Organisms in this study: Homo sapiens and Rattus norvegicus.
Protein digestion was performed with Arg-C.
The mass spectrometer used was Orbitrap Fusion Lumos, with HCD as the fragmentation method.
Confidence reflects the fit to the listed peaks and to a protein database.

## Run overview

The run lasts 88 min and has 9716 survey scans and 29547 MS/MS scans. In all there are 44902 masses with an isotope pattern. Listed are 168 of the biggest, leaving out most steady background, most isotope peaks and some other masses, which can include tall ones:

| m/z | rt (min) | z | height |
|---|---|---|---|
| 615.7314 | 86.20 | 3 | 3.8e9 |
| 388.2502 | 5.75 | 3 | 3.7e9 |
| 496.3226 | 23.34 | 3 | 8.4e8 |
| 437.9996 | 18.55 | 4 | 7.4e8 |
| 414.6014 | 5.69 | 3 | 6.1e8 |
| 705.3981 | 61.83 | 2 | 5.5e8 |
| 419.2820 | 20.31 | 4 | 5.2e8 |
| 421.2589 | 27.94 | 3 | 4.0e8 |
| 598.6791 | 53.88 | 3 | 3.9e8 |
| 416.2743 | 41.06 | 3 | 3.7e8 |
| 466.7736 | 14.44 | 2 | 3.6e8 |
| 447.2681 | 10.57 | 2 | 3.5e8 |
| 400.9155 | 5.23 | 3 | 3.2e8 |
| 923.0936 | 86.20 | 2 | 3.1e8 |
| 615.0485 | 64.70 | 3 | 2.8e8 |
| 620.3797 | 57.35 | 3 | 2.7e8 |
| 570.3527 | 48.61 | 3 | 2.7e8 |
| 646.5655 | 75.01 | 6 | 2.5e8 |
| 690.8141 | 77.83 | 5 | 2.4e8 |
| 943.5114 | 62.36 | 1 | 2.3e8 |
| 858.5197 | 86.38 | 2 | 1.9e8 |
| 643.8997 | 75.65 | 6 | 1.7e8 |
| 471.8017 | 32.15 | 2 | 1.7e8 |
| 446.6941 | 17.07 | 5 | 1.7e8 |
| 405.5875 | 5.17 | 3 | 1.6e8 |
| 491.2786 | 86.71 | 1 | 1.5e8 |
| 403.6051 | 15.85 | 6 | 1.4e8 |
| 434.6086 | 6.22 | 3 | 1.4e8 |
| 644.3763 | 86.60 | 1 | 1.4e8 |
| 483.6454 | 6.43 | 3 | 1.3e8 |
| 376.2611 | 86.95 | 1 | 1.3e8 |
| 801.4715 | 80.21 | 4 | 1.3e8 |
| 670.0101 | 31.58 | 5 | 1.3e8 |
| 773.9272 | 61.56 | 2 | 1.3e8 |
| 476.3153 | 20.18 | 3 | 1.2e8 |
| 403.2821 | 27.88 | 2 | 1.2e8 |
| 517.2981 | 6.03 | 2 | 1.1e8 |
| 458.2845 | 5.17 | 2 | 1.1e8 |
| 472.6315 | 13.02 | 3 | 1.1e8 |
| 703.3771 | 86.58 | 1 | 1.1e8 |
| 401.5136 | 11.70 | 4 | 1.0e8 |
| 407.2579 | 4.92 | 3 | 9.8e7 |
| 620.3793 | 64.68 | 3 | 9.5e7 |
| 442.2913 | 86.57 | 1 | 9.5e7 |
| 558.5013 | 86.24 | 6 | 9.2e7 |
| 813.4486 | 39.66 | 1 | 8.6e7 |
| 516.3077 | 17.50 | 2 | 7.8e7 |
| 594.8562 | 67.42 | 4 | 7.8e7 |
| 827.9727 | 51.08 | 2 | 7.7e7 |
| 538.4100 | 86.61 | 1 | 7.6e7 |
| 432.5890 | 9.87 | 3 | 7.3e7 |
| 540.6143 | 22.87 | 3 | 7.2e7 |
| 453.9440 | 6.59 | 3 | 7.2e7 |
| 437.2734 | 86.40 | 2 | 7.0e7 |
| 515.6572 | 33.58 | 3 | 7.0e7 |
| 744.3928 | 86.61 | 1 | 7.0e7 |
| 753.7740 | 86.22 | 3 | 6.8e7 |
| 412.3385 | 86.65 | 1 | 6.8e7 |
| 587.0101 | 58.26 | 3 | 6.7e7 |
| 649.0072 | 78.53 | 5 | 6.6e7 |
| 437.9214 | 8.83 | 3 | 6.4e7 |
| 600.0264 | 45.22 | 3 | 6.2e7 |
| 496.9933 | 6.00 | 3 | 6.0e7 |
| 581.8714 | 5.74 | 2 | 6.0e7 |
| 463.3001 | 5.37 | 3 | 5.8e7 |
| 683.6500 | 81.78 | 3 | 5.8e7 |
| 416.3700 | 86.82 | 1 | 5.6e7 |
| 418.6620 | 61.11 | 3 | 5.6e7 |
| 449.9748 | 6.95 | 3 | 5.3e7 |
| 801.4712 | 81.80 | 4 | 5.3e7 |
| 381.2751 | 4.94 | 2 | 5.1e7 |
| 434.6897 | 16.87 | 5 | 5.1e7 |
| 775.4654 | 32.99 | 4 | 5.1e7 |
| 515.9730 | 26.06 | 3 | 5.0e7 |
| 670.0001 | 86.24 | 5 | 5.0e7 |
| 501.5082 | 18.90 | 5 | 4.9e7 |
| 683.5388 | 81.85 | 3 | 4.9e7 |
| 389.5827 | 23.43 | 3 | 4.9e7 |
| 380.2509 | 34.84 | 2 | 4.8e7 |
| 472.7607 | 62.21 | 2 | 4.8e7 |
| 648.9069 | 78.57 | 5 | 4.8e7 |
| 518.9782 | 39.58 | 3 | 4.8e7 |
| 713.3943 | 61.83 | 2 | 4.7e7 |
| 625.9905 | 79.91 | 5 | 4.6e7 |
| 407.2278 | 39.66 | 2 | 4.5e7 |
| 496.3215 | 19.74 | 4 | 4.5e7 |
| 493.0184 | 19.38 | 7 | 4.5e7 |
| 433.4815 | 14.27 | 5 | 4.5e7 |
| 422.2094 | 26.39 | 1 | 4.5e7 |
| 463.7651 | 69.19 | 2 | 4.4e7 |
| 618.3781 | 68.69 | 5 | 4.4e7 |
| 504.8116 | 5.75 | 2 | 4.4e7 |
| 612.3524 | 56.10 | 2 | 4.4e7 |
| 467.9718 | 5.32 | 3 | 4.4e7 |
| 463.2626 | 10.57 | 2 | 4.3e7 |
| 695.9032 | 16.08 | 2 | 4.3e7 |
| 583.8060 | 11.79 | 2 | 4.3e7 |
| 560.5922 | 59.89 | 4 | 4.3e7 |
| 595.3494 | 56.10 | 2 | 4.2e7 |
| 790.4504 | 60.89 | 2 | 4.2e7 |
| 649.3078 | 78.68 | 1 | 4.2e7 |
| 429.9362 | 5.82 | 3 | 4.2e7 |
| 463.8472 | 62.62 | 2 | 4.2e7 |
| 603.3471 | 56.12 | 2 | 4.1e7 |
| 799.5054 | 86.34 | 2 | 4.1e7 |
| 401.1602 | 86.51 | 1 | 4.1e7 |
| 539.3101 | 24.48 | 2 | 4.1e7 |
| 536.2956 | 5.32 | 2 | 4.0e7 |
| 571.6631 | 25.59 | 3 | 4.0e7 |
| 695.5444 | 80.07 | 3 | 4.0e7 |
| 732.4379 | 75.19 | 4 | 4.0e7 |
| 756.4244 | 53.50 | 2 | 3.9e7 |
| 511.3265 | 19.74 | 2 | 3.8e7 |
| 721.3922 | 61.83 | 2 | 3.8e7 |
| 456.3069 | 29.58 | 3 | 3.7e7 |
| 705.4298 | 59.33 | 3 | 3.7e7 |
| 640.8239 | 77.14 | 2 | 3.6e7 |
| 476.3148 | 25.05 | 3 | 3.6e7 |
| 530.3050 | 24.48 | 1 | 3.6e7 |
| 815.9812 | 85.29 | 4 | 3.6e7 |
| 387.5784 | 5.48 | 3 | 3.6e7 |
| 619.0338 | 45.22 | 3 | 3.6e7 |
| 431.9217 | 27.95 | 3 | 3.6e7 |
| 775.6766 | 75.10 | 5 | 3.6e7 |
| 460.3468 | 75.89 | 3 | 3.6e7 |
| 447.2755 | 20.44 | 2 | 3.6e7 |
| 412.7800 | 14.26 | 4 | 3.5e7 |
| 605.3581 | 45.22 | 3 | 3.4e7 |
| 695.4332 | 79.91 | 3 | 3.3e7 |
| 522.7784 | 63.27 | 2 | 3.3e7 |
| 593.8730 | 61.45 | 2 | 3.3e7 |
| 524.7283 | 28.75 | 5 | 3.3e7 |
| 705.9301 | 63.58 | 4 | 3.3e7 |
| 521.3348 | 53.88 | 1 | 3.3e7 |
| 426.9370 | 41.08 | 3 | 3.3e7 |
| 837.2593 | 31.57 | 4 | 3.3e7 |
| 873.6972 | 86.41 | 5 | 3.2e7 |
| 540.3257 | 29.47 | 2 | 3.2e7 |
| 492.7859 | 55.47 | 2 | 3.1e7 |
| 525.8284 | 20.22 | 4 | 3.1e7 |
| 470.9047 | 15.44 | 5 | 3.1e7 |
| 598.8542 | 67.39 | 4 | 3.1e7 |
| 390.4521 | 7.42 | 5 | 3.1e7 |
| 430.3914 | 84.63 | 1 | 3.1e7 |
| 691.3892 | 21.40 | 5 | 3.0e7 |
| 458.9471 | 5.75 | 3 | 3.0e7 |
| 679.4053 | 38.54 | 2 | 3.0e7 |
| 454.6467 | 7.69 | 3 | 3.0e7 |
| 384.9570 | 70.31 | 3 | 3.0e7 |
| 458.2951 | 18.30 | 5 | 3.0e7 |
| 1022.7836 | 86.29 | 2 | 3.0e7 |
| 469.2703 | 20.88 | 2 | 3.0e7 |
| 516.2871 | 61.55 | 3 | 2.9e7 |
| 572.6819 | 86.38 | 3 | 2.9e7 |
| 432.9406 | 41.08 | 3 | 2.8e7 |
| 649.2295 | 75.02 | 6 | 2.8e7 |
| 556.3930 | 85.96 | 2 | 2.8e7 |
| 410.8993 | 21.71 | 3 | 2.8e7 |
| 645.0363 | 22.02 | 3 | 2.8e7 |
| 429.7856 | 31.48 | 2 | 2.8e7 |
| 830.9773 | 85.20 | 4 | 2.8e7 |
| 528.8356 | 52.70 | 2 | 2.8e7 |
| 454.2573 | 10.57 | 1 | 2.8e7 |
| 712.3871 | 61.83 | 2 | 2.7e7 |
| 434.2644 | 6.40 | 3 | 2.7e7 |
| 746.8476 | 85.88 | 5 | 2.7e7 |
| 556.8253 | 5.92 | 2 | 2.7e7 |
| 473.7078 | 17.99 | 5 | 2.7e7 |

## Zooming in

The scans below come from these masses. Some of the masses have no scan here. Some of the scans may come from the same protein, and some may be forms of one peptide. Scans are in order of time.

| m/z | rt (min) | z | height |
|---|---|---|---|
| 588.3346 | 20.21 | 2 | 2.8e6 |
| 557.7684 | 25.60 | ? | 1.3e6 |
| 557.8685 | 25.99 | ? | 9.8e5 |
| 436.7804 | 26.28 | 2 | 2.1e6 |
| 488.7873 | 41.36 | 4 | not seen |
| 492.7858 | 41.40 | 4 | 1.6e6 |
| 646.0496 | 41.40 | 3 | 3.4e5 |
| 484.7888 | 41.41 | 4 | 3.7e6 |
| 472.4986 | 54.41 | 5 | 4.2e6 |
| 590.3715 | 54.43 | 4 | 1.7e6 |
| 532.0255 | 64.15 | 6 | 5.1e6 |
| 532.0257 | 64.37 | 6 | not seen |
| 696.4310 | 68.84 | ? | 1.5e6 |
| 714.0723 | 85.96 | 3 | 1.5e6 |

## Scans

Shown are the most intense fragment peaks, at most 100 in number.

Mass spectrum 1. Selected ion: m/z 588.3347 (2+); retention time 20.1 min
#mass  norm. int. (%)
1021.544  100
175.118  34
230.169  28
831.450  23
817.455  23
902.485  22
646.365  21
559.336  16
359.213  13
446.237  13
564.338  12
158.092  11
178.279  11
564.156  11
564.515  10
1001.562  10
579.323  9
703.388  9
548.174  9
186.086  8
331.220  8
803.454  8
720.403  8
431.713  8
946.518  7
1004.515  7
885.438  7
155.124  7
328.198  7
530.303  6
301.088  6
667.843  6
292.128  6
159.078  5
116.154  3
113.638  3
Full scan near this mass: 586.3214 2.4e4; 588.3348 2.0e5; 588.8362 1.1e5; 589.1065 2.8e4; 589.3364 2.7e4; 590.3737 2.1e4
Peak labels: 158.092 -> y1-NH3 | 175.118 -> y1 | 328.198 -> y3-NH3 | 331.220 -> a1 | 359.213 -> b1 | 446.237 -> b2 | 530.303 -> y5 | 559.336 -> b3 | 579.323 -> p-H2O^2 | 646.365 -> b4 | 703.388 -> b5 | 803.454 -> a6 | 817.455 -> y8 | 831.450 -> b6 | 885.438 -> b7-NH3 | 902.485 -> b7 | 1001.562 -> b8
Best match: (tmt)-ESLSGQAVR
P(correct): 99%
From: Putative cytochrome b-c1 complex subunit Rieske-like protein 1 (UQCRFS1P1, P0C7P4, Homo sapiens) (or a close relative)

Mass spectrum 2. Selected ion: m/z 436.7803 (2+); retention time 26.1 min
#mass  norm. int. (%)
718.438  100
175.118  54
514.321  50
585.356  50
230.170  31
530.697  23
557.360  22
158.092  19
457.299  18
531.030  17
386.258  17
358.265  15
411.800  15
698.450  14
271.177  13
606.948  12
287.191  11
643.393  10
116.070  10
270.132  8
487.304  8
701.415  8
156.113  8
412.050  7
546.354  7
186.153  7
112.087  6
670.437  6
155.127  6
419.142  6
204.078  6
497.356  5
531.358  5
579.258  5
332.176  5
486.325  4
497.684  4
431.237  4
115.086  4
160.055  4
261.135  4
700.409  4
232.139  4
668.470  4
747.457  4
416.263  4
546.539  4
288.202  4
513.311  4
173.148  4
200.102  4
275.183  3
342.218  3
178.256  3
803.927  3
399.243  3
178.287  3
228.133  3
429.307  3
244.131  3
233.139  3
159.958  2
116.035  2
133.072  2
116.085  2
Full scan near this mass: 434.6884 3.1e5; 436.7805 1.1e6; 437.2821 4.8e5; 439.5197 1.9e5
Peak labels: 112.087 -> immonium R-NH3 | 158.092 -> y1-NH3 | 175.118 -> y1 | 200.102 -> int(AGA) | 228.133 -> int(VAG) | 230.170 -> tag ion | 271.177 -> y2-NH3 | 287.191 -> b1 | 288.202 -> y2 | 342.218 -> y3-NH3 | 358.265 -> a2 | 386.258 -> b2 | 399.243 -> y4-NH3 | 416.263 -> y4 | 429.307 -> a3 | 457.299 -> b3 | 486.325 -> a4 | 487.304 -> y5 | 514.321 -> b4 | 557.360 -> a5 | 585.356 -> b5 | 698.450 -> b6
Best match: (tmt)-GVAGALR
P(correct): 95%
From: Putative cytochrome b-c1 complex subunit Rieske-like protein 1 (UQCRFS1P1, P0C7P4, Homo sapiens) (or a close relative)

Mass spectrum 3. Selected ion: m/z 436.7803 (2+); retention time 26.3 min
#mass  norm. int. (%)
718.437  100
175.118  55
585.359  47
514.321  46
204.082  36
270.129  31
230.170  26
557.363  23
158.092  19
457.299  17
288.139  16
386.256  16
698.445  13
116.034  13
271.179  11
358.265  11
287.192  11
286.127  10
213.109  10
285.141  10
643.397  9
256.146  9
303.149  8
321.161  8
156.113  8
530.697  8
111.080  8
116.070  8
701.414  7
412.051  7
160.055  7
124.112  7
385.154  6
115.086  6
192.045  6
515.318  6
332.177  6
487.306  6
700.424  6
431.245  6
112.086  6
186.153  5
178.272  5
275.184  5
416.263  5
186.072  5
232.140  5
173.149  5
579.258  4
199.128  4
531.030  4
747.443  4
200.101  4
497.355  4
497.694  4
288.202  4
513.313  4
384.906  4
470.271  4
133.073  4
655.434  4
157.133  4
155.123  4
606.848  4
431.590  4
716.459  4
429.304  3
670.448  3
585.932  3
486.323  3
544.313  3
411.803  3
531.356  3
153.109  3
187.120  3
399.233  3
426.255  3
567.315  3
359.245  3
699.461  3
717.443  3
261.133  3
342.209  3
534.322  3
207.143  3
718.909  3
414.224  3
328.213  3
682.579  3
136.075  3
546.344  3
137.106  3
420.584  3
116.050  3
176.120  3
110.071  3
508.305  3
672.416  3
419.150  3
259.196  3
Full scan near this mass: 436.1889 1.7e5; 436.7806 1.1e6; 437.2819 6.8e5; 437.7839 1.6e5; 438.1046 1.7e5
Same precursor as scan 2 and at about the same time. Shared peaks include scan 2's b3, b4, b5, b6, y1, y2, y4 and y5.
Peak labels: 112.086 -> immonium R-NH3 | 158.092 -> y1-NH3 | 175.118 -> y1 | 176.120 -> y1 13C | 230.170 -> tag ion | 259.196 -> a1 | 271.179 -> y2-NH3 | 287.192 -> b1 | 288.202 -> y2 | 342.209 -> y3-NH3 | 358.265 -> a2 | 359.245 -> y3 | 386.256 -> b2 | 399.233 -> y4-NH3 | 416.263 -> y4 | 429.304 -> a3 | 457.299 -> b3 | 470.271 -> y5-NH3 | 486.323 -> a4 | 487.306 -> y5 | 514.321 -> b4 | 557.363 -> a5 | 585.359 -> b5 | 670.448 -> a6 | 698.445 -> b6
Best match: (tmt)-GVAGALR
P(correct): 98%
From: Putative cytochrome b-c1 complex subunit Rieske-like protein 1 (UQCRFS1P1, P0C7P4, Homo sapiens) (or a close relative)

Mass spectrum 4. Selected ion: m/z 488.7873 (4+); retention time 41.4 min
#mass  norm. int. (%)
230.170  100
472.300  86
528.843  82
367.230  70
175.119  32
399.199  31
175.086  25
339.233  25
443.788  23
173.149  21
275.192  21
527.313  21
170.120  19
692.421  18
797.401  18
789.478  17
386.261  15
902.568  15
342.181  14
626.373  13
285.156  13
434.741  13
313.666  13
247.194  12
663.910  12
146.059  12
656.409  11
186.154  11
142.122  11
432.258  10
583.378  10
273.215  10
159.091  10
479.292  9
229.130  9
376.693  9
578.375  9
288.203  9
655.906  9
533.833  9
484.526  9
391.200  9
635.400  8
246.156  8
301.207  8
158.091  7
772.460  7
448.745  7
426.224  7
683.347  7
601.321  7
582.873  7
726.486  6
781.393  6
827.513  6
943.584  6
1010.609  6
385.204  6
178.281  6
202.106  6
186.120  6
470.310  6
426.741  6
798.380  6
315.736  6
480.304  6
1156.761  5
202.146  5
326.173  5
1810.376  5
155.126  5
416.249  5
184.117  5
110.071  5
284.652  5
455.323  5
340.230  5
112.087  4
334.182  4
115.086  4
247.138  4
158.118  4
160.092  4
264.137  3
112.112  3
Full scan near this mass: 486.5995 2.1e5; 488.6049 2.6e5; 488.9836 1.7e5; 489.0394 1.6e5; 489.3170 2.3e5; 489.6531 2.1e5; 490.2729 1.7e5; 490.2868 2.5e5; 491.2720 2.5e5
Peak labels: 110.071 -> immonium H | 112.087 -> immonium R-NH3 | 158.091 -> y1-NH3 | 159.091 -> immonium W | 175.119 -> y1 | 184.117 -> b1^2 | 229.130 -> y2-NH3 | 230.170 -> tag ion | 246.156 -> y2 | 285.156 -> b2^2 | 313.666 -> b3^2 | 339.233 -> a1 | 342.181 -> b4^2 | 367.230 -> b1 | 386.261 -> y5-H2O^2 | 399.199 -> b5^2 | 432.258 -> y4 | 443.788 -> y6^2 | 472.300 -> y7^2 | 484.526 -> p-NH3^4 | 528.843 -> y8^2 | 578.375 -> y9^2 | 635.400 -> y10^2 | 663.910 -> y11^2 | 683.347 -> b4 | 692.421 -> y12^2 | 797.401 -> b5 | 943.584 -> y7
Best match: (tmt)-HW(ox)GGNVLGPK(tmt)SVAR
P(correct): 90%
From: Large ribosomal subunit protein eL8 (RPL7A, P62424, Homo sapiens)

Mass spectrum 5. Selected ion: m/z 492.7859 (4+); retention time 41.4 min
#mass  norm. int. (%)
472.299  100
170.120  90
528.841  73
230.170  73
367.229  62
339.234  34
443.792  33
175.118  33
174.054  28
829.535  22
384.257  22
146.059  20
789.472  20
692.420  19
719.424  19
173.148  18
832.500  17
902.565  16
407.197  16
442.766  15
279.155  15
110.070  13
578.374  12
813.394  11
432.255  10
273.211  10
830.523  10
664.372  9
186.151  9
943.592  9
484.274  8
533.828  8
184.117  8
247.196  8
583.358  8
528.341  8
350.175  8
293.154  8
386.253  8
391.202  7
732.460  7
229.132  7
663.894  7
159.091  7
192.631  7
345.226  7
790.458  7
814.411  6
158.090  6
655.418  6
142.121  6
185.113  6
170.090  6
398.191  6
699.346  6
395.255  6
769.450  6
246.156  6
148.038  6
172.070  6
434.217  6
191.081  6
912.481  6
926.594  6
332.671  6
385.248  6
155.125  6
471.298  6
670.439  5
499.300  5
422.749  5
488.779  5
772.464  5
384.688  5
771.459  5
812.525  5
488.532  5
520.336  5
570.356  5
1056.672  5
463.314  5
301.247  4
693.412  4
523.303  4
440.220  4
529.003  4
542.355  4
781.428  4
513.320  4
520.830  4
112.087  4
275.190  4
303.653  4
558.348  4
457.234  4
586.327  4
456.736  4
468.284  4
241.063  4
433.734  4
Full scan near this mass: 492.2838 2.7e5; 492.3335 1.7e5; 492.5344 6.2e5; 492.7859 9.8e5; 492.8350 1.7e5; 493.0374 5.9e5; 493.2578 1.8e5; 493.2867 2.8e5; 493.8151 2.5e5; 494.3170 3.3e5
Against scan 4, the neutral mass is about 15.99 Da heavier. Recurring here: scan 4's y2, y4, y6^2, y7, y7^2, y8^2, y9^2 and y12^2. Shifted by that mass, divided by the ion's charge: scan 4's b2^2 to 293.154, b4 to 699.346, b4^2 to 350.175, b5 to 813.394, b5^2 to 407.197.
Peak labels: 110.070 -> immonium H | 112.087 -> immonium R-NH3 | 158.090 -> y1-NH3 | 159.091 -> immonium W | 172.070 -> int(GN) | 175.118 -> y1 | 184.117 -> b1^2 | 229.132 -> y2-NH3 | 230.170 -> tag ion | 246.156 -> y2 | 293.154 -> b2^2 | 339.234 -> a1 | 345.226 -> y3 | 350.175 -> b4^2 | 367.229 -> b1 | 386.253 -> y5-H2O^2 | 395.255 -> y5^2 | 398.191 -> b5-H2O^2 | 407.197 -> b5^2 | 432.255 -> y4 | 443.792 -> y6^2 | 456.736 -> b6^2 | 457.234 -> b6^2 13C | 472.299 -> y7^2 | 488.532 -> p-NH3^4 | 488.779 -> p-NH3^4 13C | 520.336 -> y8-NH3^2 | 528.841 -> y8^2 | 542.355 -> int(PK(tmt)S) | 578.374 -> y9^2 | 692.420 -> y12^2 | 699.346 -> b4 | 813.394 -> b5 | 943.592 -> y7 | 1056.672 -> y8
Best match: (tmt)-HW(diox)GGNVLGPK(tmt)SVAR
P(correct): 90%
From: Large ribosomal subunit protein eL8 (RPL7A, P62424, Homo sapiens)

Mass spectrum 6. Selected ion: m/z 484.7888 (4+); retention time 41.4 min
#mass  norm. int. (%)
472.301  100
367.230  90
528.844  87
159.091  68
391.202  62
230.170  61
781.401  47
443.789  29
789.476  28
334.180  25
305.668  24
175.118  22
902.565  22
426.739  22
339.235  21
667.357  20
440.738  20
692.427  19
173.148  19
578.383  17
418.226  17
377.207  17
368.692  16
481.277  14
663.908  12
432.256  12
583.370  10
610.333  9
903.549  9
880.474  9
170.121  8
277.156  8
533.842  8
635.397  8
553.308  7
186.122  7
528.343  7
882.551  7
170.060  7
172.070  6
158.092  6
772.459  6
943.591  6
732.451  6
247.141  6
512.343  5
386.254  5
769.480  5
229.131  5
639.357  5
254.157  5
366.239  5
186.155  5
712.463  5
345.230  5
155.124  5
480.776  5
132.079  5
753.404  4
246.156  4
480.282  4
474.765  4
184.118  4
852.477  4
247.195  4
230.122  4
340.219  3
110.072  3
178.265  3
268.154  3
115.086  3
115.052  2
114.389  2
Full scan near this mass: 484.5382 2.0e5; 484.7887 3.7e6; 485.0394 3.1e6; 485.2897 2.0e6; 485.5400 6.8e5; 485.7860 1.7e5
Against scan 4, this peptide measures about 15.99 Da lighter. The peaks in common include scan 4's y6^2, y7, y7^2, y8^2, y9^2, y10^2, y11^2 and y12^2. Shifted by that mass, divided by the ion's charge: that scan's b2^2 to 277.156, b3^2 to 305.668, b4 to 667.357, b4^2 to 334.180, b5 to 781.401.
Peak labels: 110.072 -> immonium H | 115.052 -> int(GG) | 158.092 -> y1-NH3 | 159.091 -> immonium W | 172.070 -> int(GN) | 175.118 -> y1 | 184.118 -> b1^2 | 229.131 -> y2-NH3 | 230.170 -> tag ion | 246.156 -> y2 | 268.154 -> b2-H2O^2 | 277.156 -> b2^2 | 305.668 -> b3^2 | 334.180 -> b4^2 | 339.235 -> a1 | 345.230 -> y3 | 367.230 -> b1 | 386.254 -> y5-H2O^2 | 391.202 -> b5^2 | 432.256 -> y4 | 440.738 -> b6^2 | 443.789 -> y6^2 | 472.301 -> y7^2 | 480.282 -> p-H2O^4 | 512.343 -> int(GPK(tmt)) | 528.844 -> y8^2 | 553.308 -> b2 | 578.383 -> y9^2 | 610.333 -> b3 | 635.397 -> y10^2 | 639.357 -> a4 | 663.908 -> y11^2 | 667.357 -> b4 | 692.427 -> y12^2 | 712.463 -> int(PK(tmt)SVA) | 753.404 -> a5 | 781.401 -> b5 | 880.474 -> b6 | 943.591 -> y7
Best match: (tmt)-HWGGNVLGPK(tmt)SVAR
P(correct): 99%
From: Large ribosomal subunit protein eL8 (RPL7A, P62424, Homo sapiens)

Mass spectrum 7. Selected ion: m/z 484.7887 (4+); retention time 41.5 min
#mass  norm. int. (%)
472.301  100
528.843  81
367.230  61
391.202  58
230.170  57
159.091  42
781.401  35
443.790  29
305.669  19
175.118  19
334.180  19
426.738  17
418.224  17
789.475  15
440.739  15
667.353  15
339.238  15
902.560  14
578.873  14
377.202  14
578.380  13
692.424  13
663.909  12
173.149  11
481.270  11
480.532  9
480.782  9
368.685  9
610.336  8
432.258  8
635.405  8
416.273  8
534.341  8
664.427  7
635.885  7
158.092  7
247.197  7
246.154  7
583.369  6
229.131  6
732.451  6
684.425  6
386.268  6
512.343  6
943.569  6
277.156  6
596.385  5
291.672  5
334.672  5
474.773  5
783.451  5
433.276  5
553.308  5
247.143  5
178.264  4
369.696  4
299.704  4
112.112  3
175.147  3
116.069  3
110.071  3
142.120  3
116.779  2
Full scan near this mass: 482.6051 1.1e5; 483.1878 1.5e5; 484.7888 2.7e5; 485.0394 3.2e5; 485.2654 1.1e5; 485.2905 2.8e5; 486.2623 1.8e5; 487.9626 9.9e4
Same precursor as scan 6 and at about the same time. The peaks in common include scan 6's y4, y6^2, y7^2, y8^2, y9^2, y10^2, y11^2 and y12^2.
Peak labels: 110.071 -> immonium H | 158.092 -> y1-NH3 | 159.091 -> immonium W | 175.118 -> y1 | 229.131 -> y2-NH3 | 230.170 -> tag ion | 246.154 -> y2 | 277.156 -> b2^2 | 305.669 -> b3^2 | 334.180 -> b4^2 | 339.238 -> a1 | 367.230 -> b1 | 391.202 -> b5^2 | 432.258 -> y4 | 440.739 -> b6^2 | 443.790 -> y6^2 | 472.301 -> y7^2 | 480.532 -> p-NH3^4 | 480.782 -> p-NH3^4 13C | 512.343 -> int(GPK(tmt)) | 528.843 -> y8^2 | 553.308 -> b2 | 578.380 -> y9^2 | 610.336 -> b3 | 635.405 -> y10^2 | 663.909 -> y11^2 | 667.353 -> b4 | 692.424 -> y12^2 | 781.401 -> b5
Best match: (tmt)-HWGGNVLGPK(tmt)SVAR
P(correct): 99%
From: Large ribosomal subunit protein eL8 (RPL7A, P62424, Homo sapiens)

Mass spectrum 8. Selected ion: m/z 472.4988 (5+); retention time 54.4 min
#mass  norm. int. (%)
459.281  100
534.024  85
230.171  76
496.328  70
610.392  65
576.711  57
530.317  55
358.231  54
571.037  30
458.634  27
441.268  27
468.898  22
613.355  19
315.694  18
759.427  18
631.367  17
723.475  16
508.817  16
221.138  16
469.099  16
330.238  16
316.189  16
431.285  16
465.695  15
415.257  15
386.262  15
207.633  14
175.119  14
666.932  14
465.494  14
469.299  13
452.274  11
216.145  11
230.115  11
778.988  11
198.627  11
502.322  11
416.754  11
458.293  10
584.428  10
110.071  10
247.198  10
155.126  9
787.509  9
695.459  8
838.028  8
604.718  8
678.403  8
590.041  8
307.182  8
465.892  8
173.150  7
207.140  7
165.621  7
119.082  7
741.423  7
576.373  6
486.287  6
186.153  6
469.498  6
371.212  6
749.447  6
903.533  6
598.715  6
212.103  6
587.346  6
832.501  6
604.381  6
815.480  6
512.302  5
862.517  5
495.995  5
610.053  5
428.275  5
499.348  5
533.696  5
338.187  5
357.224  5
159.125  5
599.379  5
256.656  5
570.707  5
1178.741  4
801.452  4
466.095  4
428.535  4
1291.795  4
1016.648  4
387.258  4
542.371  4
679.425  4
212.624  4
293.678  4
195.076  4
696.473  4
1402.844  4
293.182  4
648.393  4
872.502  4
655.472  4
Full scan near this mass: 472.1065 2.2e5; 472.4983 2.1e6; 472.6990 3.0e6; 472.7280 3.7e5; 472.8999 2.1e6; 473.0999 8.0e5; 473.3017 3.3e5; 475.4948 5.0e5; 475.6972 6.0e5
Peak labels: 110.071 -> immonium H | 175.119 -> y1 | 212.103 -> int(TQ-H2O) | 230.115 -> int(TQ) | 230.171 -> tag ion | 330.238 -> a1 | 338.187 -> y2 | 358.231 -> b1 | 416.754 -> y4^2 | 431.285 -> a2 | 441.268 -> b2-H2O | 452.274 -> y5^2 | 458.634 -> y7^3 | 459.281 -> b2 | 468.898 -> p-H2O^5 | 469.099 -> p-NH3^5 | 469.299 -> p-NH3^5 13C | 469.498 -> p-NH3^5 13C2 | 496.328 -> y8^3 | 502.322 -> a3 | 508.817 -> y6^2 | 512.302 -> b3-H2O | 530.317 -> b3 | 534.024 -> y9^3 | 576.711 -> y10^3 | 610.392 -> y11^3 | 613.355 -> b4-H2O | 631.367 -> b4 | 655.472 -> int(LK(tmt)LA) | 741.423 -> b5-H2O | 759.427 -> b5 | 815.480 -> y4-NH3 | 832.501 -> y4 | 872.502 -> b6 | 903.533 -> y5
Best match: (tmt)-QTATQLLK(tmt)LAHK(tmt)YR
P(correct): 99%
From: Large ribosomal subunit protein eL8 (RPL7A, P62424, Homo sapiens)

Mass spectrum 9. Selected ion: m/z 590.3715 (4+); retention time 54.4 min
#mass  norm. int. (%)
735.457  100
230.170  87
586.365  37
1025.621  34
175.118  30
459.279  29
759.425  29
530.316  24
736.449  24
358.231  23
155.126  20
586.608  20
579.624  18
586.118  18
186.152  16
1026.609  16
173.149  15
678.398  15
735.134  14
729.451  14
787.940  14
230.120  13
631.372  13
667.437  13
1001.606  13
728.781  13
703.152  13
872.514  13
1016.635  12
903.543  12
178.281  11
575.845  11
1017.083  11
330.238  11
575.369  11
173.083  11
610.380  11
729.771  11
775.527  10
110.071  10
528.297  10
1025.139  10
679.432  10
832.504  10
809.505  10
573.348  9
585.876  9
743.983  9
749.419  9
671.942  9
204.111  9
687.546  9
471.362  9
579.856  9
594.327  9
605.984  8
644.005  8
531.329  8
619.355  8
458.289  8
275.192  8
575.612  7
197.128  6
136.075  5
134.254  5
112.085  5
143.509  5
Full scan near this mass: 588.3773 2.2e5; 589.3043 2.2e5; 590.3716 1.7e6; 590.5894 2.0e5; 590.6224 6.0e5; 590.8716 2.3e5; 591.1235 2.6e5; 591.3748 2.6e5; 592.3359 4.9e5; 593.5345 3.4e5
The same neutral mass as scan 8, in a different charge state and at about the same time. The peaks in common include that scan's b3, b4, b5, b6, y1, y4, y5 and y11^3.
Peak labels: 110.071 -> immonium H | 136.075 -> immonium Y | 175.118 -> y1 | 230.170 -> tag ion | 330.238 -> a1 | 358.231 -> b1 | 459.279 -> b2 | 530.316 -> b3 | 585.876 -> p-H2O^4 | 586.118 -> p-NH3^4 | 586.365 -> p-NH3^4 13C | 610.380 -> y11^3 | 631.372 -> b4 | 671.942 -> b8^2 | 728.781 -> b13^3 | 735.457 -> y8-NH3^2 | 743.983 -> y8^2 | 759.425 -> b5 | 832.504 -> y4 | 872.514 -> b6 | 903.543 -> y5 | 1016.635 -> y6
Best match: (tmt)-QTATQLLK(tmt)LAHK(tmt)YR
P(correct): 99%
From: Large ribosomal subunit protein eL8 (RPL7A, P62424, Homo sapiens)

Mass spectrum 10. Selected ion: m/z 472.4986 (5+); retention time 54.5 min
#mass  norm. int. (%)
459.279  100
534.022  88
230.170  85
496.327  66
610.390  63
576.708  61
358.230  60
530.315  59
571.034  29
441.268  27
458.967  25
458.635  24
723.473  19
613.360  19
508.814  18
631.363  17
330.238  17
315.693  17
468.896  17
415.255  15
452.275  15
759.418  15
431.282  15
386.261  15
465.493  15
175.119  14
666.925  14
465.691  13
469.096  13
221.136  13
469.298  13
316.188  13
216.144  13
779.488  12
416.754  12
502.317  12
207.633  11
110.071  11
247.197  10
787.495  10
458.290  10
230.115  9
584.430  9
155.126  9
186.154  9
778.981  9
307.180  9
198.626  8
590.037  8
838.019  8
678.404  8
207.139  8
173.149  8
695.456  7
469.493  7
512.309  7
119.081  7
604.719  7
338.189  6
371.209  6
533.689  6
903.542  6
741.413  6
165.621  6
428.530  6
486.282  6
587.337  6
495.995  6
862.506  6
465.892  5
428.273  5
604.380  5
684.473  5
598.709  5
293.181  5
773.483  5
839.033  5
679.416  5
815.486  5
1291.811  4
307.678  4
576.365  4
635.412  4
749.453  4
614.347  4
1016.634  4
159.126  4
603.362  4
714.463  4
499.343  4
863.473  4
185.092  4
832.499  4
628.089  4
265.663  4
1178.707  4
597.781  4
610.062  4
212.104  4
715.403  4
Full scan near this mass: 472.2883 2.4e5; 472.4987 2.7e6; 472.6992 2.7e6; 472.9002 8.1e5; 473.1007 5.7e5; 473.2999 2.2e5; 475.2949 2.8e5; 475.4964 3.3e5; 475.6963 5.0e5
The same neutral mass as scan 9, at another charge and at about the same time. Recurring here: that scan's b3, b4, b5, y1, y4, y5, y6 and y11^3.
Peak labels: 110.071 -> immonium H | 175.119 -> y1 | 212.104 -> int(TQ-H2O) | 230.115 -> int(TQ) | 230.170 -> tag ion | 330.238 -> a1 | 358.230 -> b1 | 416.754 -> y4^2 | 431.282 -> a2 | 441.268 -> b2-H2O | 452.275 -> y5^2 | 458.635 -> y7^3 | 458.967 -> y7^3 13C | 459.279 -> b2 | 468.896 -> p-H2O^5 | 469.096 -> p-NH3^5 | 469.298 -> p-NH3^5 13C | 496.327 -> y8^3 | 502.317 -> a3 | 508.814 -> y6^2 | 512.309 -> b3-H2O | 530.315 -> b3 | 534.022 -> y9^3 | 576.708 -> y10^3 | 610.390 -> y11^3 | 613.360 -> b4-H2O | 631.363 -> b4 | 678.404 -> y3-NH3 | 741.413 -> b5-H2O | 759.418 -> b5 | 815.486 -> y4-NH3 | 832.499 -> y4 | 903.542 -> y5 | 1016.634 -> y6
Best match: (tmt)-QTATQLLK(tmt)LAHK(tmt)YR
P(correct): 99%
From: Large ribosomal subunit protein eL8 (RPL7A, P62424, Homo sapiens)

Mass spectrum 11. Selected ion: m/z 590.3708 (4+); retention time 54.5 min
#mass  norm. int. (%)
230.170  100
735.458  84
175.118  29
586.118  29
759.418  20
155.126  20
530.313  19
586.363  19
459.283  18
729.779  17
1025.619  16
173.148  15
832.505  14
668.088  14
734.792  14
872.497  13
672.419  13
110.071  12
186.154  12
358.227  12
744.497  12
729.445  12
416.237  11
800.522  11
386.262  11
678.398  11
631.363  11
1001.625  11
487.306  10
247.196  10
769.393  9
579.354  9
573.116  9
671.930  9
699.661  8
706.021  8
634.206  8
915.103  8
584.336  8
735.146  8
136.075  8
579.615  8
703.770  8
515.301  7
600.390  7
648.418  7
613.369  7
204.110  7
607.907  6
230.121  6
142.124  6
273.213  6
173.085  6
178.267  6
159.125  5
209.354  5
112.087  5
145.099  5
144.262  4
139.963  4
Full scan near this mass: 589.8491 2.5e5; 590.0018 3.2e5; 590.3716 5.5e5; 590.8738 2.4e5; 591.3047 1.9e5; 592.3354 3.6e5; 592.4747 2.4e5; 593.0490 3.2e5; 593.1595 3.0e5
Same neutral mass as scan 10, in a different charge state and at about the same time. Recurring here: scan 10's b1, b2, b3, b4, b5, y1 and y4.
Peak labels: 110.071 -> immonium H | 112.087 -> immonium R-NH3 | 136.075 -> immonium Y | 175.118 -> y1 | 230.170 -> tag ion | 358.227 -> b1 | 459.283 -> b2 | 530.313 -> b3 | 586.118 -> p-NH3^4 | 586.363 -> p-NH3^4 13C | 631.363 -> b4 | 671.930 -> b8^2 | 735.458 -> y8-NH3^2 | 759.418 -> b5 | 800.522 -> y9^2 | 832.505 -> y4 | 872.497 -> b6
Best match: (tmt)-QTATQLLK(tmt)LAHK(tmt)YR
P(correct): 99%
From: Large ribosomal subunit protein eL8 (RPL7A, P62424, Homo sapiens)

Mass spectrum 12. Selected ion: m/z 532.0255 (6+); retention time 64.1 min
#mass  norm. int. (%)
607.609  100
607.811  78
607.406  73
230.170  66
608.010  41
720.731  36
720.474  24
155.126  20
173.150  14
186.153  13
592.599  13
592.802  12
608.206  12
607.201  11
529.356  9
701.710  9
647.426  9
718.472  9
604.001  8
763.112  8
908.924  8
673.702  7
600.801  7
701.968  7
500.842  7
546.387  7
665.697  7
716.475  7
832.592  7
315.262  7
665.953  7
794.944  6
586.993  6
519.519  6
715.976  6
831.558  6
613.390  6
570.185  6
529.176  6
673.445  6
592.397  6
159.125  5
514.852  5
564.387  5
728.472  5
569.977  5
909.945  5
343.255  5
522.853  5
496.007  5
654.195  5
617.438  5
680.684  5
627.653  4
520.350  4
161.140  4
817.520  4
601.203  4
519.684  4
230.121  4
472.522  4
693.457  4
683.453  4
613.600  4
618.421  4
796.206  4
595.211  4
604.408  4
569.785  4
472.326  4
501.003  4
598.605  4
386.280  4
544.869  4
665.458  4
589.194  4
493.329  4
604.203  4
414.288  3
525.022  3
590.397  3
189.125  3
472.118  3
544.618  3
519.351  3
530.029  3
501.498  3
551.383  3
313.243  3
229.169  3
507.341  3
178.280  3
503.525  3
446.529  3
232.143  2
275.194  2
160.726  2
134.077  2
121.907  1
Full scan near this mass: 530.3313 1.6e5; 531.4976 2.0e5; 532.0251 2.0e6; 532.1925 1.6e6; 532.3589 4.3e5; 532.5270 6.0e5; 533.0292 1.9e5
Peak labels: 189.125 -> y2 | 230.170 -> tag ion | 315.262 -> a1 | 343.255 -> b1 | 386.280 -> b3^2 | 414.288 -> b2 | 507.341 -> b5^2 | 529.356 -> y3-NH3 | 546.387 -> y3 | 647.426 -> y4 | 718.472 -> y5 | 831.558 -> y6
Best match: (tmt)-IAK(tmt)LEK(tmt)AK(tmt)AK(tmt)ELATK(tmt)LG
P(correct): 90%
From: Large ribosomal subunit protein eL8 (RPL7A, P62424, Homo sapiens)

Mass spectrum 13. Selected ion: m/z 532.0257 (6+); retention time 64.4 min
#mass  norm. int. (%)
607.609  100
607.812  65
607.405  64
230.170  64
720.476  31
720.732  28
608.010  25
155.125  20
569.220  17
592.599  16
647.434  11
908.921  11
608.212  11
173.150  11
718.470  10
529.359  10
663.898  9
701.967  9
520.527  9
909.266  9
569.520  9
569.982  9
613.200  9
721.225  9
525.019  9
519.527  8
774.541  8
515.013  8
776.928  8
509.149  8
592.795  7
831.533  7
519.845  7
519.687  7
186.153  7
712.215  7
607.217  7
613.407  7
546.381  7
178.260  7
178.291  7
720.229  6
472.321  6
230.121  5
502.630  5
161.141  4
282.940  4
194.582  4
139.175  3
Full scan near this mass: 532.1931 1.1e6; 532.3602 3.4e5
Same precursor as scan 12 and at about the same time. Shared peaks include that scan's y3, y4 and y5.
Peak labels: 230.170 -> tag ion | 529.359 -> y3-NH3 | 546.381 -> y3 | 647.434 -> y4 | 718.470 -> y5
Best match: (tmt)-IAK(tmt)LEK(tmt)AK(tmt)AK(tmt)ELATK(tmt)LG
P(correct): 60%
From: Large ribosomal subunit protein eL8 (RPL7A, P62424, Homo sapiens), if the peptide is right

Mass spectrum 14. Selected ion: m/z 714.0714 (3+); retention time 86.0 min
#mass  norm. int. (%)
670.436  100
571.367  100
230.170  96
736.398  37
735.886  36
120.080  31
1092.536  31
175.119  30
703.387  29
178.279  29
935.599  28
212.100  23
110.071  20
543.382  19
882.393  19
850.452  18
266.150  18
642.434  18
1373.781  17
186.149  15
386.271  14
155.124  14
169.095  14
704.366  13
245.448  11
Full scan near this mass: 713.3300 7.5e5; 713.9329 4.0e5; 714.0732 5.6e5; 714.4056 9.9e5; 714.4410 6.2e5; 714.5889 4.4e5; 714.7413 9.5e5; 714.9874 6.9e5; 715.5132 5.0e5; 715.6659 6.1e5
Peak labels: 120.080 -> immonium F | 175.119 -> y1 | 230.170 -> tag ion | 266.150 -> int(PPA) | 571.367 -> b2 | 642.434 -> a3 | 670.436 -> b3 | 703.387 -> y6 | 735.886 -> y13^2 | 850.452 -> y7 | 1092.536 -> y9
Best match: (tmt)-LK(succ)VPPAINQFTQALDR
P(correct): 40%
From: Large ribosomal subunit protein eL8 (RPL7A, P62424, Homo sapiens), if the peptide is right

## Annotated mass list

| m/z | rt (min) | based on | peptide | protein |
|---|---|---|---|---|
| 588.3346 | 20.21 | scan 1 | (tmt)-ESLSGQAVR | UQCRFS1P1 (or a close relative) |
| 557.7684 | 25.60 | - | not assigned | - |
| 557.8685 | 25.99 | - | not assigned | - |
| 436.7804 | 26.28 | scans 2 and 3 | (tmt)-GVAGALR | UQCRFS1P1 (or a close relative) |
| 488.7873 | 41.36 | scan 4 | (tmt)-HW(ox)GGNVLGPK(tmt)SVAR | RPL7A |
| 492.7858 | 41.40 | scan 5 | (tmt)-HW(diox)GGNVLGPK(tmt)SVAR | RPL7A |
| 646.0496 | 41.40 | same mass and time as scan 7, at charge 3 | (tmt)-HWGGNVLGPK(tmt)SVAR | RPL7A |
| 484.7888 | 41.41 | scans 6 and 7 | (tmt)-HWGGNVLGPK(tmt)SVAR | RPL7A |
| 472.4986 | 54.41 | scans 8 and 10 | (tmt)-QTATQLLK(tmt)LAHK(tmt)YR | RPL7A |
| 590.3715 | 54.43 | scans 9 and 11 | (tmt)-QTATQLLK(tmt)LAHK(tmt)YR | RPL7A |
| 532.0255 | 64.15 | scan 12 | (tmt)-IAK(tmt)LEK(tmt)AK(tmt)AK(tmt)ELATK(tmt)LG | RPL7A |
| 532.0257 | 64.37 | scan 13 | (tmt)-IAK(tmt)LEK(tmt)AK(tmt)AK(tmt)ELATK(tmt)LG (uncertain) | RPL7A, if the peptide is right |
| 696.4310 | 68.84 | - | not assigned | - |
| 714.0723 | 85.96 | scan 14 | (tmt)-LK(succ)VPPAINQFTQALDR (only a guess) | RPL7A, if the peptide is right |

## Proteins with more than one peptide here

- Scans 1, 2 and 3: 2 peptides of Putative cytochrome b-c1 complex subunit Rieske-like protein 1 (UQCRFS1P1, P0C7P4, Homo sapiens). These scans cover residues 30-36 and 62-70 of its 283 residues. Each could also come from a close relative.
- Scans 4, 5, 6, 7, 8, 9, 10, 11 and 12: 3 peptides of Large ribosomal subunit protein eL8 (RPL7A, P62424, Homo sapiens). These scans cover residues 90-103 and 236-266 of its 266 residues. Scans 13 and 14 may belong here too.